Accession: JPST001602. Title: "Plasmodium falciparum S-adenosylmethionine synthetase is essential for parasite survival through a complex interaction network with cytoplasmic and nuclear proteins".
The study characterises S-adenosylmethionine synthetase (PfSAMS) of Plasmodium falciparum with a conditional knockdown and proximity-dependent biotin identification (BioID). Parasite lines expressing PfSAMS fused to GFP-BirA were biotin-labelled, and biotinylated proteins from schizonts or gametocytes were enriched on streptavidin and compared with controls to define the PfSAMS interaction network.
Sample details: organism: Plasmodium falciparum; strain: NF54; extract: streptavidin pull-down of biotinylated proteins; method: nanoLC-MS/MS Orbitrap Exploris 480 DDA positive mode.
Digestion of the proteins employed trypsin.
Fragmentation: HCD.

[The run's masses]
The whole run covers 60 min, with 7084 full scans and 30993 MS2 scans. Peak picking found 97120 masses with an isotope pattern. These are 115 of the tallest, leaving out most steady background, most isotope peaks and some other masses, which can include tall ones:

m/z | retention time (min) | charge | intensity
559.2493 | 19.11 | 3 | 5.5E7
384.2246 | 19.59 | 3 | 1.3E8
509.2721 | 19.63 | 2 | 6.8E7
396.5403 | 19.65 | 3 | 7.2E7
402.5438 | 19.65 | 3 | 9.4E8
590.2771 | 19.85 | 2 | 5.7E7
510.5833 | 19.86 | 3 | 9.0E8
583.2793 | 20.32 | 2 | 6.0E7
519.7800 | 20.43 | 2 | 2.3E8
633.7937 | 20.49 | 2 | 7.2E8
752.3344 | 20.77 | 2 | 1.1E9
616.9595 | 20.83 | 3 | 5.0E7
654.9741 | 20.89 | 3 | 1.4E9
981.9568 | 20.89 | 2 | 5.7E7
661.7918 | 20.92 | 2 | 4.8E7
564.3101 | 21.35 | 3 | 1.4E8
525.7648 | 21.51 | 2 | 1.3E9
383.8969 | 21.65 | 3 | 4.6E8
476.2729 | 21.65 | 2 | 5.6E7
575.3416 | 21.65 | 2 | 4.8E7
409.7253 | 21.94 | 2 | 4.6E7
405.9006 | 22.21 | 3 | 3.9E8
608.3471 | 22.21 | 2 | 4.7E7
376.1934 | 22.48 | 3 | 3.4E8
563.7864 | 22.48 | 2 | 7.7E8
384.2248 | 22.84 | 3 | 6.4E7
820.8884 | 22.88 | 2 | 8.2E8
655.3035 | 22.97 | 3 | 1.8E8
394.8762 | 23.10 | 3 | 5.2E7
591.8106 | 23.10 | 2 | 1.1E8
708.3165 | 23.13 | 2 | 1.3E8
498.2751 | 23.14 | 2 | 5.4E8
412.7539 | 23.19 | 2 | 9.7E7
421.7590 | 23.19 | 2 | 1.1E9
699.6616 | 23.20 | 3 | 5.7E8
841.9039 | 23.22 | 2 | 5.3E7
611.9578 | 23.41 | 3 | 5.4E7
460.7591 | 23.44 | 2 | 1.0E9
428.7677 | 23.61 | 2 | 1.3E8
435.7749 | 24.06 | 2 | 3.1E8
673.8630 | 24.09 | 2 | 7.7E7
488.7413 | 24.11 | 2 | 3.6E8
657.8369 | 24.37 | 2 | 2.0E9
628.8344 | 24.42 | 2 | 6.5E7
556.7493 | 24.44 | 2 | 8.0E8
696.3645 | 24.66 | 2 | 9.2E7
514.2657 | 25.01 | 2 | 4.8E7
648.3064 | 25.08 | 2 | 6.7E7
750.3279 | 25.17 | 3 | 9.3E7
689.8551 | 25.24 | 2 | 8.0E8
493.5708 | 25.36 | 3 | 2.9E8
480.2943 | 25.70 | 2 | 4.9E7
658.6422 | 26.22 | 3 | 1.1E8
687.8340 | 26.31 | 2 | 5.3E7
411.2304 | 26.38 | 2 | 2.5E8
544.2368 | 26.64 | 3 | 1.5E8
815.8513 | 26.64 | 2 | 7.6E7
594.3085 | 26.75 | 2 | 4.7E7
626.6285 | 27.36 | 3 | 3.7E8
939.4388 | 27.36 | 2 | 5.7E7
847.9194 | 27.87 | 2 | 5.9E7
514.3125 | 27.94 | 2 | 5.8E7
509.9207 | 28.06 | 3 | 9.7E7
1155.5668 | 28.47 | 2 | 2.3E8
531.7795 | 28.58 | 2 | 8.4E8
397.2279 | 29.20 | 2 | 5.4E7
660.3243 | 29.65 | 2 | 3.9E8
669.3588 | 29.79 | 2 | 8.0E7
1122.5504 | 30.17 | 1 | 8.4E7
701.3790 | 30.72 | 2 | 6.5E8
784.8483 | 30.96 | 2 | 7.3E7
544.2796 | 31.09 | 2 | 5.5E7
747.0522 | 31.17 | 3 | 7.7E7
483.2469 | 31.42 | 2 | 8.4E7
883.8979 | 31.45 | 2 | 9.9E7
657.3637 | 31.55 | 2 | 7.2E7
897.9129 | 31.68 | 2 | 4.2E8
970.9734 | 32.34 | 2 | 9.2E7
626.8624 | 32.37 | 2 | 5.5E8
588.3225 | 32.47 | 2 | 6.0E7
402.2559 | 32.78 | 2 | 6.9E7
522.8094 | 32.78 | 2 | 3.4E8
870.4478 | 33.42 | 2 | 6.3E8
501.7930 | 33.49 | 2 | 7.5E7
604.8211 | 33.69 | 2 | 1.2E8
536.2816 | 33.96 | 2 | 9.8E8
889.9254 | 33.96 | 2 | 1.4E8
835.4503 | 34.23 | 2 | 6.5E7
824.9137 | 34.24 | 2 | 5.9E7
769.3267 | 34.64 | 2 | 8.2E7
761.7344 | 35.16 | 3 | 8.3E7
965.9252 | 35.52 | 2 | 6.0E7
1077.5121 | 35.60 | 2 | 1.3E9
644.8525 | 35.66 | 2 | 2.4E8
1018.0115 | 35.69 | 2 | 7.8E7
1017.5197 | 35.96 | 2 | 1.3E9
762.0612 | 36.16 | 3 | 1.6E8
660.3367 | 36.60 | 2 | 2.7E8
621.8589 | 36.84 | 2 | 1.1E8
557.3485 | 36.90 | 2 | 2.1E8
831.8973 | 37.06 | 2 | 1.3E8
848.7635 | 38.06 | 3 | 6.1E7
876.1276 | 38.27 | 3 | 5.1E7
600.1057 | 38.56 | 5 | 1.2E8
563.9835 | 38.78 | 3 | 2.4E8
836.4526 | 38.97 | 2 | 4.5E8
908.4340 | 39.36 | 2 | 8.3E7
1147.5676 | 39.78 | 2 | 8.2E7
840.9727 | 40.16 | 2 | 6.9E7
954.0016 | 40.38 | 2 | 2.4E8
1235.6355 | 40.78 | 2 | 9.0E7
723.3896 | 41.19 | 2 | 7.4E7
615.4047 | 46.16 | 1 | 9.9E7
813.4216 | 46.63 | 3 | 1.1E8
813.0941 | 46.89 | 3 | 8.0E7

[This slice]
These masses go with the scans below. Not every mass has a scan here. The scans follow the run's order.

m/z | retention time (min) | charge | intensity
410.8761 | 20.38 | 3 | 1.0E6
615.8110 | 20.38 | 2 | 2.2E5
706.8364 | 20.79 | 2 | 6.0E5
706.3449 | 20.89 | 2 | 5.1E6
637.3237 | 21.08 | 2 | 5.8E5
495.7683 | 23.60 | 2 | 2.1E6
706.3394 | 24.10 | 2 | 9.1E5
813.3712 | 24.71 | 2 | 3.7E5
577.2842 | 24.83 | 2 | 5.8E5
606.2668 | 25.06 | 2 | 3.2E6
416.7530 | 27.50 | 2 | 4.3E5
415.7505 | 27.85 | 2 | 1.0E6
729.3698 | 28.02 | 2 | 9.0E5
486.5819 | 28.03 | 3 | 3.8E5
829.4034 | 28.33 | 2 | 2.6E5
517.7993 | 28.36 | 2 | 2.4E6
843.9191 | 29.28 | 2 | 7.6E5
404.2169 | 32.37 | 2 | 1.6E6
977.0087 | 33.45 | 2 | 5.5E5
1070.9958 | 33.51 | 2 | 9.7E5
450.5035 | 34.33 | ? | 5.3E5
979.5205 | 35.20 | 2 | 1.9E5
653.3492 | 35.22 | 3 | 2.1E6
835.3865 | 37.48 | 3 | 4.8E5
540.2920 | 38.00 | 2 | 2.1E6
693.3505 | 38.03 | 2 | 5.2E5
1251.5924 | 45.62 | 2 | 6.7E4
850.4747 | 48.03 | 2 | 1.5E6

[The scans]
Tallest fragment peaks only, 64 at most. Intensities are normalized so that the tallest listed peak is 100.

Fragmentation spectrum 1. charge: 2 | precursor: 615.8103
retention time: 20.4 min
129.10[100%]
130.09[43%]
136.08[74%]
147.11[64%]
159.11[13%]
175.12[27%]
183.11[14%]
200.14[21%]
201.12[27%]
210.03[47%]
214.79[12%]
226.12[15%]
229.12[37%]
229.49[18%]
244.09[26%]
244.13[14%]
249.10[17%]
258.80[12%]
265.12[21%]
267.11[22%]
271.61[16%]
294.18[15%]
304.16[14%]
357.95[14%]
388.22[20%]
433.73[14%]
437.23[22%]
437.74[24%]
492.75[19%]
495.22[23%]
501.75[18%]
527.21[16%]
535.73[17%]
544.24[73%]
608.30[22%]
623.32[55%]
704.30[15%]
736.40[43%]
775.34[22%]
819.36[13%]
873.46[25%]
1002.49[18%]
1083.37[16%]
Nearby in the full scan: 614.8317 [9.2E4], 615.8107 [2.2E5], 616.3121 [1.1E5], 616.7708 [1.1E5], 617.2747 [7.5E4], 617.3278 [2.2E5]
Assigned peaks:
mz,ion
129.10,y1-H2O
130.09,y1-NH3
147.11,y1
201.12,a2
229.12,b2
294.18,y2
437.23,y7^2
437.74,y7^2 13C
492.75,y8-H2O^2
495.22,b4
501.75,y8^2
608.30,b5
623.32,y5
736.40,y6
873.46,y7
1002.49,y8
Putative peptide: LDEHLSNQFK (0.99)

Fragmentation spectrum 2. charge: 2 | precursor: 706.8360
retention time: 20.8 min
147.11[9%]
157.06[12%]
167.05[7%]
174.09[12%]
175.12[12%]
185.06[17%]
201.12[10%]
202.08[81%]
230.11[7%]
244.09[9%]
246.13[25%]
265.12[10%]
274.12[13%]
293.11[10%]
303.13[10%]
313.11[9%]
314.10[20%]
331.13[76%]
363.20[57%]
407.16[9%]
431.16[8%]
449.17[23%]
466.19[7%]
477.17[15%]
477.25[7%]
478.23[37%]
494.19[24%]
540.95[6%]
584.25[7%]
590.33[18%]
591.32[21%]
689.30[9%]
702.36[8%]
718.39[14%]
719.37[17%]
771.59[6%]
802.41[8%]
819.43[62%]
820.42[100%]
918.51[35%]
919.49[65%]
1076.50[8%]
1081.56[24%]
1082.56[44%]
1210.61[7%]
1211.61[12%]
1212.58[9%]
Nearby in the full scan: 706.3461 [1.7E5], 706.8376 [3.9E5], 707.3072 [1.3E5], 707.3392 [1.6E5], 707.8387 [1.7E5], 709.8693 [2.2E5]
Assigned peaks:
mz,ion
174.09,a2
175.12,y1
185.06,b2-NH3
201.12,int. VT
202.08,b2
244.09,int. NE
265.12,int. EY-CO
293.11,int. EY
303.13,a3
313.11,b3-H2O
314.10,b3-NH3
331.13,b3
363.20,y3
407.16,int. NEY
477.17,b4-NH3
478.23,y4
494.19,b4
591.32,y5
702.36,y6-NH3
719.37,y6
802.41,y7-H2O
820.42,y7
919.49,y8
1082.56,y9
1211.61,y10
Putative peptide: SNEYVTQLN[+0.9840]STR (0.98)

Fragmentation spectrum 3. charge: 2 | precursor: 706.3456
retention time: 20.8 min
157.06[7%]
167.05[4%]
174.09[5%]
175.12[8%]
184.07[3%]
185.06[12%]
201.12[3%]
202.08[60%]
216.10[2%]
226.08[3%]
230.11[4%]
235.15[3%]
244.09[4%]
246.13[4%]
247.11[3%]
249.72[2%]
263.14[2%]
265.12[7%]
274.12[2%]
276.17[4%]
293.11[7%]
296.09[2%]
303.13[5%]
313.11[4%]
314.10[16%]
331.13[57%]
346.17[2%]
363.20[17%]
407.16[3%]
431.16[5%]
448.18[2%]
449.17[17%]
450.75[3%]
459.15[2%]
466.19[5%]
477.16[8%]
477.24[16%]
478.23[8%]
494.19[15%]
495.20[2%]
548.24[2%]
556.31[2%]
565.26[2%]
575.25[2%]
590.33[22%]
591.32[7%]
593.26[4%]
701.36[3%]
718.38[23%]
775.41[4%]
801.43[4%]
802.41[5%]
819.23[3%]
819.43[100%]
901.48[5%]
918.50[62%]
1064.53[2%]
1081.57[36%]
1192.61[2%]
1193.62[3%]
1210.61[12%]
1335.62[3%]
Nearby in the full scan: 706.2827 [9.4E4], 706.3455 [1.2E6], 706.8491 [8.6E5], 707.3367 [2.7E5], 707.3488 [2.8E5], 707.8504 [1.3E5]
Against scan 2, the neutral mass is about 0.98 Da lighter. The peaks in common include that scan's b2, b3, b4, y1 and y3. Moved by the same mass: scan 2's y4 to 477.24, y5 to 590.33, y6 to 718.38, y7 to 819.43, y8 to 918.50.
Assigned peaks:
mz,ion
174.09,a2
175.12,y1
184.07,b2-H2O
185.06,b2-NH3
201.12,int. VT
202.08,b2
216.10,int. NE-CO
226.08,int. NE-H2O
230.11,int. TQ
235.15,int. YV-CO
244.09,int. NE
263.14,int. YV
265.12,int. EY-CO
276.17,y2
293.11,int. EY
303.13,a3
313.11,b3-H2O
314.10,b3-NH3
331.13,b3
346.17,y3-NH3
363.20,y3
450.75,y8-H2O^2
466.19,a4
477.16,b4-NH3
477.24,y4
494.19,b4
565.26,a5
575.25,b5-H2O
590.33,y5
593.26,b5
701.36,y6-NH3
718.38,y6
802.41,y7-NH3
819.43,y7
901.48,y8-NH3
918.50,y8
1064.53,y9-NH3
1081.57,y9
1210.61,y10
Putative peptide: SNEYVTQLNSTR (0.99)

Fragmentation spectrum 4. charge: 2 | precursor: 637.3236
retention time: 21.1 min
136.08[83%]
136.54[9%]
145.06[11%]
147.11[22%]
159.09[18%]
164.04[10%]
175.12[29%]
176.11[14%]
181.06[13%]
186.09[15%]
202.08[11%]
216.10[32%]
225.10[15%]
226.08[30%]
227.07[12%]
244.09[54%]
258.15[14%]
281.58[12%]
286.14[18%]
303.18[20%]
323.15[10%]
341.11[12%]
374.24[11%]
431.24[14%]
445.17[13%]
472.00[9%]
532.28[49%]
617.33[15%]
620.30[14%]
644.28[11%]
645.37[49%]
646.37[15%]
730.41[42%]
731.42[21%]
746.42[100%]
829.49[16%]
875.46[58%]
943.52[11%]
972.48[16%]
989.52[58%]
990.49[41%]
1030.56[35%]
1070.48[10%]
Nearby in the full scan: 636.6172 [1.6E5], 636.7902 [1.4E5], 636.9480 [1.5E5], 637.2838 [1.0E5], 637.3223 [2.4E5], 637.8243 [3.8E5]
Assigned peaks:
mz,ion
147.11,y1
216.10,a2
226.08,b2-H2O
227.07,b2-NH3
244.09,b2
374.24,y3
445.17,b4
617.33,y5
730.41,y6
829.49,y7
943.52,y8
1030.56,y9
Putative peptide: NESNVIQDNIK (0.99)

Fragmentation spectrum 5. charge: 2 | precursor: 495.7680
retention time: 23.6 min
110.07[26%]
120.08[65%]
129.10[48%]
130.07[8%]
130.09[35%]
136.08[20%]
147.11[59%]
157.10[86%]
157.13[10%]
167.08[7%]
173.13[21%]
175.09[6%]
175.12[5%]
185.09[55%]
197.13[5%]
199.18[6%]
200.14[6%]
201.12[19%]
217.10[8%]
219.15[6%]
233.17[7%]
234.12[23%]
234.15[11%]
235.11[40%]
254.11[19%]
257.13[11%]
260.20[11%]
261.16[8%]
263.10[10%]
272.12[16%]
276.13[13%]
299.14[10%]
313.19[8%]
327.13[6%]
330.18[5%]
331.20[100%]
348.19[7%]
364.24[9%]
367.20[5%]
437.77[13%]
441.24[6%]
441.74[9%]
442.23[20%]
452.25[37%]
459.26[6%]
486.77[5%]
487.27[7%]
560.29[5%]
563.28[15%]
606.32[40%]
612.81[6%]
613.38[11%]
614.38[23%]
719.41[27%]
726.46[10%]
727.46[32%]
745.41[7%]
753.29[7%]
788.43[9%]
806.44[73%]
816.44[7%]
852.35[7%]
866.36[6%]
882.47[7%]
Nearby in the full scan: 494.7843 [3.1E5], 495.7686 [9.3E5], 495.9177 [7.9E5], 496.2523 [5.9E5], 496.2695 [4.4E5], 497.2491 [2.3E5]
Assigned peaks:
mz,ion
120.08,imm. F
129.10,y1-H2O
130.09,y1-NH3
147.11,y1
157.10,a2
167.08,b2-H2O
173.13,int. SL-CO
185.09,b2
201.12,int. SL
233.17,int. LF-CO
234.15,y2
254.11,b3-H2O
261.16,int. LF
272.12,b3
276.13,int. FQ
313.19,y3-H2O
330.18,int. SLF-H2O
331.20,y3
348.19,int. SLF
367.20,b4-H2O
441.24,y4-H2O
442.23,y4-NH3
452.25,y8^2
459.26,y4
486.77,parent-H2O^2
487.27,parent-H2O^2 13C
606.32,y5
719.41,y6
788.43,y7-H2O
806.44,y7
Putative peptide: SPSLFQPSK (0.99)

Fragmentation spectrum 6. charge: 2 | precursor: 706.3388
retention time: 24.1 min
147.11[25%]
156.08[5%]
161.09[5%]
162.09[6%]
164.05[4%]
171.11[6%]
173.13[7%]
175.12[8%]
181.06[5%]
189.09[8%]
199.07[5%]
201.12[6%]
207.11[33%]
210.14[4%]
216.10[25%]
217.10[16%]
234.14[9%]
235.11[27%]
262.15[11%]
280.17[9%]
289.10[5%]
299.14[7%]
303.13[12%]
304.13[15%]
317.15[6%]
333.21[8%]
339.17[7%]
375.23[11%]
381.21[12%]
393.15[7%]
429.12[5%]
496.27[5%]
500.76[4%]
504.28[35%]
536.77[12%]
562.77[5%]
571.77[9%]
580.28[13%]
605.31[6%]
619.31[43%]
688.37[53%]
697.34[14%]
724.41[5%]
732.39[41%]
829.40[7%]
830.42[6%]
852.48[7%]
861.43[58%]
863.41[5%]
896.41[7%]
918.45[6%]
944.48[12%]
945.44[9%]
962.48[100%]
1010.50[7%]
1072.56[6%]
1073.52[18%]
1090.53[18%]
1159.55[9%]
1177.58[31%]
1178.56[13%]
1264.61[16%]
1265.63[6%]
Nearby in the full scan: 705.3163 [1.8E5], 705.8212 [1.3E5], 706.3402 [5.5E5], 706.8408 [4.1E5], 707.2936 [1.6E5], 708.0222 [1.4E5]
Assigned peaks:
mz,ion
173.13,int. IS-CO
175.12,y1
201.12,int. IS
207.11,a2
216.10,int. SQ
217.10,b2-H2O
235.11,b2
262.15,y2
303.13,int. SSQ
304.13,b3-H2O
317.15,int. SQT
375.23,y3
504.28,y4
536.77,y9-H2O^2
580.28,y10-H2O^2
619.31,y5
697.34,parent-H2O^2
732.39,y6
861.43,y7
944.48,y8-H2O
945.44,y8-NH3
962.48,y8
1073.52,y9-NH3
1090.53,y9
1159.55,y10-H2O
1177.58,y10
1264.61,y11
Putative peptide: FSSQTEIDEISR (0.99)

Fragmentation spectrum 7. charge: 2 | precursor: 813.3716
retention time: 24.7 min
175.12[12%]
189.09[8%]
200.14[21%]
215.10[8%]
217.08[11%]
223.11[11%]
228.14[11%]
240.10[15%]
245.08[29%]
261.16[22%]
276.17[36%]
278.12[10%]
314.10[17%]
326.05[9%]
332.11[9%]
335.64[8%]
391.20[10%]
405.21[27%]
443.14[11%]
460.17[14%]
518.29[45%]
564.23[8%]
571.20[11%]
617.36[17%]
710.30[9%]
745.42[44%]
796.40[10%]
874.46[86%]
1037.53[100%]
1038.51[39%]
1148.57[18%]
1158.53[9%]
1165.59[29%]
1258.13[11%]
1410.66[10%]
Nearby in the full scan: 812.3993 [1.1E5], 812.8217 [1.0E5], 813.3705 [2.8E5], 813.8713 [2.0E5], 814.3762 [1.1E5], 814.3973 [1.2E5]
Assigned peaks:
mz,ion
175.12,y1
189.09,a2
200.14,int. QV-CO
217.08,b2
228.14,int. QV
245.08,int. DE
276.17,y2
314.10,b3-H2O
332.11,b3
405.21,y3
443.14,b4-H2O
460.17,int. SDEQ
518.29,y4
571.20,b5-H2O
617.36,y5
745.42,y6
874.46,y7
1037.53,y8
1165.59,y9
Putative peptide: ESDEQYEQVLETR (0.99)

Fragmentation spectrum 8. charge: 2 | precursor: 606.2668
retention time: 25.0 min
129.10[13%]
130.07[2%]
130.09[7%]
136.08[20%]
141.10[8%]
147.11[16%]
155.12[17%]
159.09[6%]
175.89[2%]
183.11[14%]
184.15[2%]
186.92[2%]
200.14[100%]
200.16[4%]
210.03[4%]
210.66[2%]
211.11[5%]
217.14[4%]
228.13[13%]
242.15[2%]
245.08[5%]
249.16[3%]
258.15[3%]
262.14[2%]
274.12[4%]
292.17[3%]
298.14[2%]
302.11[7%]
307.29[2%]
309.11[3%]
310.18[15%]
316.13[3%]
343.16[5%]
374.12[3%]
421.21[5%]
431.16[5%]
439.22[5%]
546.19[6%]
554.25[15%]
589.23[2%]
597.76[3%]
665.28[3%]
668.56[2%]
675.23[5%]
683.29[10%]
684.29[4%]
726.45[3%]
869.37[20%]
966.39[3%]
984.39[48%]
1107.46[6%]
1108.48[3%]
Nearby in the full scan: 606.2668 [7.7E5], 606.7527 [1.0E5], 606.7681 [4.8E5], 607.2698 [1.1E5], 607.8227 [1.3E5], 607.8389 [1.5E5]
Assigned peaks:
mz,ion
129.10,y1-H2O
130.09,y1-NH3
136.08,imm. Y
147.11,y1
159.09,imm. W
200.14,a2
211.11,b2-NH3
228.13,b2
245.08,int. ED
274.12,int. DW-CO
292.17,y2-H2O
302.11,int. DW
310.18,y2
316.13,int. WE
343.16,b3
374.12,int. EDE
421.21,y3-H2O
431.16,int. DWE
439.22,y3
546.19,int. DWED
554.25,y4
665.28,y5-H2O
683.29,y5
869.37,y6
966.39,y7-H2O
984.39,y7
Putative peptide: NIDWEDEYK (0.99)

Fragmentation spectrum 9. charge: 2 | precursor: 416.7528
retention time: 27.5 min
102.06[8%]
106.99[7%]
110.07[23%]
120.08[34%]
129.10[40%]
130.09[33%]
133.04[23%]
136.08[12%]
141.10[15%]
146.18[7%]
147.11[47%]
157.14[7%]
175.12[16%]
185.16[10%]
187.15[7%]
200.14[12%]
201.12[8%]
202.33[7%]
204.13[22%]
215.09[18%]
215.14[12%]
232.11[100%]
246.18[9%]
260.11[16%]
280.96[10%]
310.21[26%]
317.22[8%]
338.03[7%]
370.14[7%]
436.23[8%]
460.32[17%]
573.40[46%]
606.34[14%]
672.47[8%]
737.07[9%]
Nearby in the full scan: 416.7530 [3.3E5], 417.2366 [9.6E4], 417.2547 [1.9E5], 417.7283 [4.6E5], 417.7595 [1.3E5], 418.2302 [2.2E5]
Assigned peaks:
mz,ion
129.10,y1-H2O
130.09,y1-NH3
133.04,a1
147.11,y1
187.15,int. LT-CO
215.14,int. LT
232.11,a2
246.18,y2
260.11,b2
460.32,y4
573.40,y5
672.47,y6
Putative peptide: C[+57.0215]VLTLVK (0.90)

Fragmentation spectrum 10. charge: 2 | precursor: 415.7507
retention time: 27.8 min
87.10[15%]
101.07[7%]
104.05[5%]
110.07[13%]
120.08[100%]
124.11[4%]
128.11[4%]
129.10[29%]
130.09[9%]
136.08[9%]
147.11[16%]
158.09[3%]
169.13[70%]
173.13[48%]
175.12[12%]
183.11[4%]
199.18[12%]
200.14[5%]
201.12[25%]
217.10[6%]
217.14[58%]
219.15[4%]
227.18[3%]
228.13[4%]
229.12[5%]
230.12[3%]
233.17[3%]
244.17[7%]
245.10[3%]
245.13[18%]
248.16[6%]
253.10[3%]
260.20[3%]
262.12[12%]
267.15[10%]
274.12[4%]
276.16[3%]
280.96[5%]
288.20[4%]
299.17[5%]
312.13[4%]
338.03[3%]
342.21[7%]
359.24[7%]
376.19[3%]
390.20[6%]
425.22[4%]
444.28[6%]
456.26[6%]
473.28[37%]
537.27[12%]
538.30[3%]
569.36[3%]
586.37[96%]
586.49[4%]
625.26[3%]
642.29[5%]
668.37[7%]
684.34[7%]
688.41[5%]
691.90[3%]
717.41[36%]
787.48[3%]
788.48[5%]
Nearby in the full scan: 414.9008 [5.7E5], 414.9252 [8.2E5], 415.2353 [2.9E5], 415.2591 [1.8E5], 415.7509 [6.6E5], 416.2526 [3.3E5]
Assigned peaks:
mz,ion
104.05,imm. M
158.09,y1-NH3
175.12,y1
217.14,a2
245.13,b2
288.20,y2
299.17,int. INA
359.24,y3
456.26,y4-NH3
473.28,y4
586.37,y5
717.41,y6
Putative peptide: LMINALR (0.99)

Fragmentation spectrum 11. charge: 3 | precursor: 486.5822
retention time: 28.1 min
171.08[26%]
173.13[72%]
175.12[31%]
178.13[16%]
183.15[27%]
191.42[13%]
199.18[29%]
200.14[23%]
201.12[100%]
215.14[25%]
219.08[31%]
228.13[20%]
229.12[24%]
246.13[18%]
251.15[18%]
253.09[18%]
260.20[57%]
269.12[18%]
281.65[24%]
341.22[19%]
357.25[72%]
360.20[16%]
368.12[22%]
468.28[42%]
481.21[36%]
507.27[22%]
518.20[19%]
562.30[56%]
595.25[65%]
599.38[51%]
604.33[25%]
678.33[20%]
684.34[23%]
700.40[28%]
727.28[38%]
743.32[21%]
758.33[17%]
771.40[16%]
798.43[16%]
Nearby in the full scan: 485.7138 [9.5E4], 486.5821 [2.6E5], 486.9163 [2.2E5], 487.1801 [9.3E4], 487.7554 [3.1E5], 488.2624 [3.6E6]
Assigned peaks:
mz,ion
260.20,y2
357.25,y3
368.12,b3
468.28,y4-H2O
481.21,b4
595.25,b5
599.38,y5
758.33,b6
Putative peptide: DDHINYTLEPLK (0.99)

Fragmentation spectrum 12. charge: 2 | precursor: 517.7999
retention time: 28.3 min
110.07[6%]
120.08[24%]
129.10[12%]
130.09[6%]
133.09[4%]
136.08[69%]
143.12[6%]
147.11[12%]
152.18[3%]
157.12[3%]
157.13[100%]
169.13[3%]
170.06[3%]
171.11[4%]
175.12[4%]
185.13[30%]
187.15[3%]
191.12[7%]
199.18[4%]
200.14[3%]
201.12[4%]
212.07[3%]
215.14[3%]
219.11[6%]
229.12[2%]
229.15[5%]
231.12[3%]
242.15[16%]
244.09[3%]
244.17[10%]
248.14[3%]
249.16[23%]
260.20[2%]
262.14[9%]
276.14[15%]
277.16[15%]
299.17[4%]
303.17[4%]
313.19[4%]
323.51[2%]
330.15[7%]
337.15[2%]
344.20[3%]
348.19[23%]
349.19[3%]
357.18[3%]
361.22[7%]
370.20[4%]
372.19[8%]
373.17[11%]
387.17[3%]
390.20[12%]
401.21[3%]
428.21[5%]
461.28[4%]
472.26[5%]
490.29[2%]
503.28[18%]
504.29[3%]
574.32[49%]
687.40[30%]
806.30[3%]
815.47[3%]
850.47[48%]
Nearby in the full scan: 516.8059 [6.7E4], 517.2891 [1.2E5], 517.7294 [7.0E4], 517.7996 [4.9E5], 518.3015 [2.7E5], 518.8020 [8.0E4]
Assigned peaks:
mz,ion
129.10,y1-H2O
130.09,y1-NH3
136.08,imm. Y
147.11,y1
157.13,a2
185.13,b2
242.15,int. LQ
244.09,int. QD
249.16,int. IY-CO
262.14,y2
277.16,int. IY
313.19,int. ALQ
348.19,b3
357.18,int. LQD
372.19,y3-H2O
373.17,y3-NH3
390.20,y3
428.21,int. ALQD
461.28,b4
503.28,y4
574.32,y5
687.40,y6
850.47,y7
Putative peptide: AIYLALQDK (0.99)

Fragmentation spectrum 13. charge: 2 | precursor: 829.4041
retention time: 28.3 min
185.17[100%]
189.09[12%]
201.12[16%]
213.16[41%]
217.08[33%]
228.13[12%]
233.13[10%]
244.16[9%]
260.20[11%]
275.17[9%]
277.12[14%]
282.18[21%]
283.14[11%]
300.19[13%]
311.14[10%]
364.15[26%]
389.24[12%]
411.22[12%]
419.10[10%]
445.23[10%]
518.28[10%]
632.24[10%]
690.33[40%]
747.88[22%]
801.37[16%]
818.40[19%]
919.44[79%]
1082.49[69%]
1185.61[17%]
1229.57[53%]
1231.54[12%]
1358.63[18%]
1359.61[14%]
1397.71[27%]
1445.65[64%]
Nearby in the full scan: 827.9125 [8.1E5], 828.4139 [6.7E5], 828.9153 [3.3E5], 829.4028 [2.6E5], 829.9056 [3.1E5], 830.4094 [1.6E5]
Assigned peaks:
mz,ion
185.17,a2
189.09,int. SE-CO
201.12,int. LS
213.16,b2
217.08,int. SE
260.20,y2
277.12,int. EF
282.18,b3-H2O
300.19,b3
364.15,int. SEF
389.24,y3
411.22,b4-H2O
518.28,y4
690.33,y6
801.37,y7-NH3
818.40,y7
919.44,y8
1082.49,y9
1229.57,y10
1358.63,y11
1445.65,y12
Putative peptide: VLSEFYTQGDEELK (0.99)

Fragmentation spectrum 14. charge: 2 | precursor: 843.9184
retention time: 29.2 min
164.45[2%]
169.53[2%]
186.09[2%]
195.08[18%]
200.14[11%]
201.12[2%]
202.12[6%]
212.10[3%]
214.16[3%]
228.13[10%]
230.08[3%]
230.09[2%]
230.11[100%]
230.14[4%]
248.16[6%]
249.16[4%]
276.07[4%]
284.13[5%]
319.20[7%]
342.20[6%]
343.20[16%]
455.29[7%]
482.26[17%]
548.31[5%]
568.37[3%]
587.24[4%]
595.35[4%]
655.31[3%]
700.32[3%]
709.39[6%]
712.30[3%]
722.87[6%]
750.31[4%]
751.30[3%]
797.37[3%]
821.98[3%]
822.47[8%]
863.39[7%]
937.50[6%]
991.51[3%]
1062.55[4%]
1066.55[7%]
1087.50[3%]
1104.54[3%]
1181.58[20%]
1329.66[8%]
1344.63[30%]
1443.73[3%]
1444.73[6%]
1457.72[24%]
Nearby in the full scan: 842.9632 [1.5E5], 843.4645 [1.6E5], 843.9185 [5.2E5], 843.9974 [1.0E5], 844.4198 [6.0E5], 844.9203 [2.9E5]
Assigned peaks:
mz,ion
200.14,int. LN-CO
202.12,a2
212.10,b2-H2O
228.13,int. LN
230.11,b2
248.16,y2
319.20,y3
343.20,b3
482.26,y4
595.35,y5
709.39,y6
822.47,y7
937.50,y8
1066.55,y9
1181.58,y10
1344.63,y11
1457.72,y12
Putative peptide: TQIYDEDLNIYATK (0.99)

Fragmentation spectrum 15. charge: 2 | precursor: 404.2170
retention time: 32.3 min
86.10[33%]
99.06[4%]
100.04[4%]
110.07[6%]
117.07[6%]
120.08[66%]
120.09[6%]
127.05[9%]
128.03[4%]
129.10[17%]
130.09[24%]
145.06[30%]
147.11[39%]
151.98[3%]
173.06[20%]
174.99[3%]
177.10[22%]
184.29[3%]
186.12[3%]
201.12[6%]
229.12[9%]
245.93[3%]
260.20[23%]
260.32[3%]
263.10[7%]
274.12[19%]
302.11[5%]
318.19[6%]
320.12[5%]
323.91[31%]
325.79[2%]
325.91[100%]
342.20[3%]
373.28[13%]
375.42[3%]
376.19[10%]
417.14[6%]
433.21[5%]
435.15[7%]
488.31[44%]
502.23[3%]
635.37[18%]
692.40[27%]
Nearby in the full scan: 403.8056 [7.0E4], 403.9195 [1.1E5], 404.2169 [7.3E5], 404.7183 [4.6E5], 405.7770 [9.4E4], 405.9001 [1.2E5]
Assigned peaks:
mz,ion
86.10,imm. L/I
120.08,imm. F
129.10,y1-H2O
130.09,y1-NH3
145.06,a2
147.11,y1
173.06,b2
201.12,int. DL-CO
229.12,int. DL
260.20,y2
263.10,int. FD
302.11,b3-H2O
318.19,y5^2
320.12,b3
373.28,y3
376.19,int. FDL
417.14,b4-H2O
433.21,int. GFDL
435.15,b4
488.31,y4
635.37,y5
692.40,y6
Putative peptide: N[+0.9840]GFDLLK (0.99)

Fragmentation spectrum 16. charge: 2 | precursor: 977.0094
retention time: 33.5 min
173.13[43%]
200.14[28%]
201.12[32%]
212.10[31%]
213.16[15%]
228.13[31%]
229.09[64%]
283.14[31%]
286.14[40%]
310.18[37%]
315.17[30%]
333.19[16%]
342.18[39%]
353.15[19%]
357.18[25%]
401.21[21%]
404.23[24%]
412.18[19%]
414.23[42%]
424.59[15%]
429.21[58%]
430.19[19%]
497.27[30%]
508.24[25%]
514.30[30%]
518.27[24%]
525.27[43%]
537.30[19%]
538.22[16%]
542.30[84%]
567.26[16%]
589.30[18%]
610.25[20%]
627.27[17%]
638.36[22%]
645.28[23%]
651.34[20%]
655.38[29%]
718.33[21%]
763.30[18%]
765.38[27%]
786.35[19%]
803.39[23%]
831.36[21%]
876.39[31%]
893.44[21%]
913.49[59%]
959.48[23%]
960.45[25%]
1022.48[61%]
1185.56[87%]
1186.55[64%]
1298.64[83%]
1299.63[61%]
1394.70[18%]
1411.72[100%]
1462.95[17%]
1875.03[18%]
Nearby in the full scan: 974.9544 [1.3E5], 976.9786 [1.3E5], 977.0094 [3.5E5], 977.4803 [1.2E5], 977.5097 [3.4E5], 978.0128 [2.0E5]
Assigned peaks:
mz,ion
173.13,a2
200.14,int. LN-CO
201.12,b2
228.13,int. LN
229.09,int. NN
310.18,y2
315.17,b3
342.18,int. LNN
401.21,a4
412.18,b4-NH3
429.21,b4
514.30,a5
525.27,b5-NH3
537.30,y4
542.30,b5
638.36,b6-NH3
651.34,y5
655.38,b6
765.38,y6
893.44,y7
1022.48,y8
1185.56,y9
1298.64,y10
1394.70,y11-NH3
1411.72,y11
Putative peptide: SLNNILLYEQNNNIYK (0.99)

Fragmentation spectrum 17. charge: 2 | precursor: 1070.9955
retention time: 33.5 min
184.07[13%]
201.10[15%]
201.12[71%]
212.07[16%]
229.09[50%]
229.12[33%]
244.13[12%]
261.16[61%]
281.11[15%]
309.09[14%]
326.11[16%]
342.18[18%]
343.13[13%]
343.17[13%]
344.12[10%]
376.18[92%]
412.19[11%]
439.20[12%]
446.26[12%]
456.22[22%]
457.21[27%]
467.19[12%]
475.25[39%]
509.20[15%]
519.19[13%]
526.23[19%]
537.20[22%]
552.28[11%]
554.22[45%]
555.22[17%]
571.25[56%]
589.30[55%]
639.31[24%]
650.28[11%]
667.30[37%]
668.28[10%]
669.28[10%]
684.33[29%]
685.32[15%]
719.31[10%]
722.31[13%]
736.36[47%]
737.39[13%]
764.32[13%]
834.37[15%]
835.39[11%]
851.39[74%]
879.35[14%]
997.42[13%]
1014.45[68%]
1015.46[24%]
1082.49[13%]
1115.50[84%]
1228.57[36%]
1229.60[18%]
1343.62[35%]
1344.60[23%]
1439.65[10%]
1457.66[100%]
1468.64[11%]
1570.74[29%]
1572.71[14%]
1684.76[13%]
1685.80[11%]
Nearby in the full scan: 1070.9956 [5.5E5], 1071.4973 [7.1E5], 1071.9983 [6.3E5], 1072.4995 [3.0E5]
Assigned peaks:
mz,ion
201.10,int. NN-CO
201.12,a2
229.09,int. NN
229.12,b2
244.13,y2-NH3
261.16,y2
342.18,int. INN
376.18,y3
439.20,b4-H2O
457.21,b4
475.25,y4
554.22,b5-NH3
571.25,b5
589.30,y5
667.30,b6-NH3
684.33,b6
736.36,y6
834.37,y7-NH3
851.39,y7
997.42,y8-NH3
1014.45,y8
1115.50,y9
1228.57,y10
1343.62,y11
1439.65,y12-H2O
1457.66,y12
1570.74,y13
1684.76,y14
Putative peptide: DINNNINDLTYDFNVDNK (0.99)

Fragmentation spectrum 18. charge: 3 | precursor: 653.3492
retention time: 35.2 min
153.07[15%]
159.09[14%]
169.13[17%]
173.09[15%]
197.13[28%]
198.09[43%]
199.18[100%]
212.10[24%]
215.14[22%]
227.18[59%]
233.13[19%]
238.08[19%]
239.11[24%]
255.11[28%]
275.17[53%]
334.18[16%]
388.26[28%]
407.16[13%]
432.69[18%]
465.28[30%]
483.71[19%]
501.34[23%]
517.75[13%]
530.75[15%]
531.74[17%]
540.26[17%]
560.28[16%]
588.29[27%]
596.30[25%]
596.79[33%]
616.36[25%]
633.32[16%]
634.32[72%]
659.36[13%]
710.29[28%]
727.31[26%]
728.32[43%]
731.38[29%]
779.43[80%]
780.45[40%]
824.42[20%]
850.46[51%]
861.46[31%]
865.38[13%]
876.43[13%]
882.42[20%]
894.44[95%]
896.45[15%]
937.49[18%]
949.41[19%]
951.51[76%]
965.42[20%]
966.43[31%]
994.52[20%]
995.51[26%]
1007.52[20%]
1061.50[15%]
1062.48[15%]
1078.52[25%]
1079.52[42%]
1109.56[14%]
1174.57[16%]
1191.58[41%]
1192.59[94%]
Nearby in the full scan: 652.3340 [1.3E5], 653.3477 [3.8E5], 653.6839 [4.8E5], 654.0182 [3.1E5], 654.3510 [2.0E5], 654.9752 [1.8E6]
Assigned peaks:
mz,ion
275.17,y3
388.26,y4
407.16,int. NYE
501.34,y5
616.36,y6
634.32,b5
731.38,b6
779.43,y7
850.46,y8
876.43,b7-H2O
894.44,b7
951.51,y9
1007.52,b8
Putative peptide: KVNYEPYLTAYDLIGAK (0.99)

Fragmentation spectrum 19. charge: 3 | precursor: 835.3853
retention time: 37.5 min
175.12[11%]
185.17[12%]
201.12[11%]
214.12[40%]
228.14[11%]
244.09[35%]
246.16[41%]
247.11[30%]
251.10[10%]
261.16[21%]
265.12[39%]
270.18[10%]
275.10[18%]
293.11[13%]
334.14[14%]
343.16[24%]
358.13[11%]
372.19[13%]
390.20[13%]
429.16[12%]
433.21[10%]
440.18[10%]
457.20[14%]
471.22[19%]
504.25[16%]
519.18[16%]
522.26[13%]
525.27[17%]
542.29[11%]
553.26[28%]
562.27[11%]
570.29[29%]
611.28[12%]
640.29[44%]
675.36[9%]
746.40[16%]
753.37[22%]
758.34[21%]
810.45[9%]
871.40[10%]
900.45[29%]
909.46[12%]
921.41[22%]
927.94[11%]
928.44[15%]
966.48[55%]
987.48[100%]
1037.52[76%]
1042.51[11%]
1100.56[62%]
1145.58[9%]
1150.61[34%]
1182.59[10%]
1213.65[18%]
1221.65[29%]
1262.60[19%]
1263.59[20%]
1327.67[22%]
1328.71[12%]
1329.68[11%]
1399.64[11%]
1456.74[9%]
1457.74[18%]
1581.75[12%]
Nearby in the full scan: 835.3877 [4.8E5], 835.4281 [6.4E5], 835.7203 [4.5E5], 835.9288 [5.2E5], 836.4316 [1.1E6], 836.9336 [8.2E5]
Assigned peaks:
mz,ion
175.12,y1
246.16,y2
265.12,a2
275.10,b2-H2O
293.11,b2
519.18,b4-H2O
611.28,y5
758.34,y6
871.40,y14^2
921.41,y7
927.94,y15^2
928.44,y15^2 13C
1399.64,y11
Putative peptide: EYEDIINDLHNNLYFSYDAR (0.99)
Likely also present: VNENLISFLSYENK (2+), giving b2 214.12, y2 261.16, b3 343.16, y3 390.20, b4 457.20, y4 553.26, b5 570.29, y5 640.29, y6 753.37, y7 900.45, y8 987.48, y9 1100.56, y10 1213.65

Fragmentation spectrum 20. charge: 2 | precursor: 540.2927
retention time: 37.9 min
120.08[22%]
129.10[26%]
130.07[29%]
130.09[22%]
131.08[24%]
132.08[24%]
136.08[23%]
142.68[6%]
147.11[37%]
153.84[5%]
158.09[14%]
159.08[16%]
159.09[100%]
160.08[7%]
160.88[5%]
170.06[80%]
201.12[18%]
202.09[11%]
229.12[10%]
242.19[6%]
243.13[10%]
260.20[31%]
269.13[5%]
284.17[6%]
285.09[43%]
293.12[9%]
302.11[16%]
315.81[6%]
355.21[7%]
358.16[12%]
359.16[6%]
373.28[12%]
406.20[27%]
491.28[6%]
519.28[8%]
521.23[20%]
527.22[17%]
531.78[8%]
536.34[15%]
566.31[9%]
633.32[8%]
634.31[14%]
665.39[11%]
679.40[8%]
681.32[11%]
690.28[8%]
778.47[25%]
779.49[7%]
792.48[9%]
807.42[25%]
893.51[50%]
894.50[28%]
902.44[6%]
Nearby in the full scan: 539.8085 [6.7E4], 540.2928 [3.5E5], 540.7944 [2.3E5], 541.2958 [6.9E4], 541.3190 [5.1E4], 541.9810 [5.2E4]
Assigned peaks:
mz,ion
129.10,y1-H2O
130.09,y1-NH3
136.08,imm. Y
147.11,y1
159.09,imm. W
242.19,y2-H2O
260.20,y2
302.11,b2
358.16,int. DIE
373.28,y3
406.20,int. IEY
519.28,int. IEYI
521.23,int. DIEY
531.78,parent-NH3^2
536.34,y4
665.39,y5
778.47,y6
893.51,y7
Putative peptide: WDIEYILK (0.99)

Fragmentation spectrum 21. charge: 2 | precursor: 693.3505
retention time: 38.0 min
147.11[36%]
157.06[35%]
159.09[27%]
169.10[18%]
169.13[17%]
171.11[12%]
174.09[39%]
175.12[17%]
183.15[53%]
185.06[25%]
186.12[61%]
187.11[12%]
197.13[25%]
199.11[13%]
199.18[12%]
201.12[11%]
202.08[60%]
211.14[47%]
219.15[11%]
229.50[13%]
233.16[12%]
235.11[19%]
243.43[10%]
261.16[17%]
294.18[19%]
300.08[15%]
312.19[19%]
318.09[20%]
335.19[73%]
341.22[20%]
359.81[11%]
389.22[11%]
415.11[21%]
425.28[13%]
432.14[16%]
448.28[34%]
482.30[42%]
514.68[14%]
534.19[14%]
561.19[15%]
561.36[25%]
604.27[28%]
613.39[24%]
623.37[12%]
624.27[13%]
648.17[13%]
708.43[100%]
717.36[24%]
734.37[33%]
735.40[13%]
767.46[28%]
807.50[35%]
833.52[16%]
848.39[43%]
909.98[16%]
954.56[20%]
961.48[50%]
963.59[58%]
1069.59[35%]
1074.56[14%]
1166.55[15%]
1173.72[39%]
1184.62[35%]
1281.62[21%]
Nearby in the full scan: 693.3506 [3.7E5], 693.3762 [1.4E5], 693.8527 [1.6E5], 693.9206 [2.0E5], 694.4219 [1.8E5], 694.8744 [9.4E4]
Assigned peaks:
mz,ion
147.11,y1
174.09,a2
185.06,b2-NH3
202.08,b2
300.08,b3-NH3
318.09,int. SDD
335.19,y3
415.11,b4-NH3
432.14,b4
448.28,y4
561.19,b5-H2O
561.36,y5
708.43,y6
807.50,y7
954.56,y8
1069.59,y9
1184.62,y10
Putative peptide: NSDDFVFLLSTK (0.99)

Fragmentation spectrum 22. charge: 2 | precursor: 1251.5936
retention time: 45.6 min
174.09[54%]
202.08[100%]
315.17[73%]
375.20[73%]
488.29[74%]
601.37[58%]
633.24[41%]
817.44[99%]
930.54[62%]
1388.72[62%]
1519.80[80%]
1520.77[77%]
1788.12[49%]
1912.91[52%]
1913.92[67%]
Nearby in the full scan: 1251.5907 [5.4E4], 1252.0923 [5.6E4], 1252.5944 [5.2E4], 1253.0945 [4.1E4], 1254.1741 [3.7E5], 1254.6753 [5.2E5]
Assigned peaks:
mz,ion
174.09,a2
202.08,b2
315.17,b3
375.20,y3
488.29,y4
601.37,y5
817.44,y7
930.54,y8
1388.72,y12
1519.80,y13
1912.91,y16
1913.92,y16 13C
Putative peptide: NSIQFDDYMDETILSELINNK (0.99)

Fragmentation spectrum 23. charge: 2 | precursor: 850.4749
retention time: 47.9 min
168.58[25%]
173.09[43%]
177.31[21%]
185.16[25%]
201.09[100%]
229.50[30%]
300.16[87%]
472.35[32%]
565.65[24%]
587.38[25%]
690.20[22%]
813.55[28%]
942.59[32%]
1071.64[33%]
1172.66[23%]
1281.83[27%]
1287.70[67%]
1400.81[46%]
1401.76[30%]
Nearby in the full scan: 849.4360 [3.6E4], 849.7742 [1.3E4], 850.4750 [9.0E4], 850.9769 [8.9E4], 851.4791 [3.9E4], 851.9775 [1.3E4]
Assigned peaks:
mz,ion
173.09,a2
201.09,b2
300.16,b3
472.35,y4
587.38,y5
813.55,y7
942.59,y8
1071.64,y9
1172.66,y10
1287.70,y11
1400.81,y12
Putative peptide: EAVLDTEELLDLLVK (0.99)

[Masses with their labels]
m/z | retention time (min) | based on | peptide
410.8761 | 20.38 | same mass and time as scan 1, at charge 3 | LDEHLSNQFK
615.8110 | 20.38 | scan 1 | LDEHLSNQFK
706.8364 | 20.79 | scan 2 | SNEYVTQLN[+0.9840]STR
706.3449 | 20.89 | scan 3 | SNEYVTQLNSTR
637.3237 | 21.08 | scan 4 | NESNVIQDNIK
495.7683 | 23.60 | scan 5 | SPSLFQPSK
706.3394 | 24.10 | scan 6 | FSSQTEIDEISR
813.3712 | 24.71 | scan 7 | ESDEQYEQVLETR
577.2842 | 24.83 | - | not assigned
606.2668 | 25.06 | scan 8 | NIDWEDEYK
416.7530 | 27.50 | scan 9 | C[+57.0215]VLTLVK
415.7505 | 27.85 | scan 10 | LMINALR
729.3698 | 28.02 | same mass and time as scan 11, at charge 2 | DDHINYTLEPLK
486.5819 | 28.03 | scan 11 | DDHINYTLEPLK
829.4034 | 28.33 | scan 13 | VLSEFYTQGDEELK
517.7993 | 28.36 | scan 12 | AIYLALQDK
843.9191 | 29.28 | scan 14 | TQIYDEDLNIYATK
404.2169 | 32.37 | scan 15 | N[+0.9840]GFDLLK
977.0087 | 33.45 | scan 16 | SLNNILLYEQNNNIYK
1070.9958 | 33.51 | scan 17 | DINNNINDLTYDFNVDNK
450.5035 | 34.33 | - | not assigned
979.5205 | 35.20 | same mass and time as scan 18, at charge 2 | KVNYEPYLTAYDLIGAK
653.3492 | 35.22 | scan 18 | KVNYEPYLTAYDLIGAK
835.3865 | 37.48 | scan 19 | EYEDIINDLHNNLYFSYDAR
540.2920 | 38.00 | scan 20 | WDIEYILK
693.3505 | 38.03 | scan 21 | NSDDFVFLLSTK
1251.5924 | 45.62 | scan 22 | NSIQFDDYMDETILSELINNK
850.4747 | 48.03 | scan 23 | EAVLDTEELLDLLVK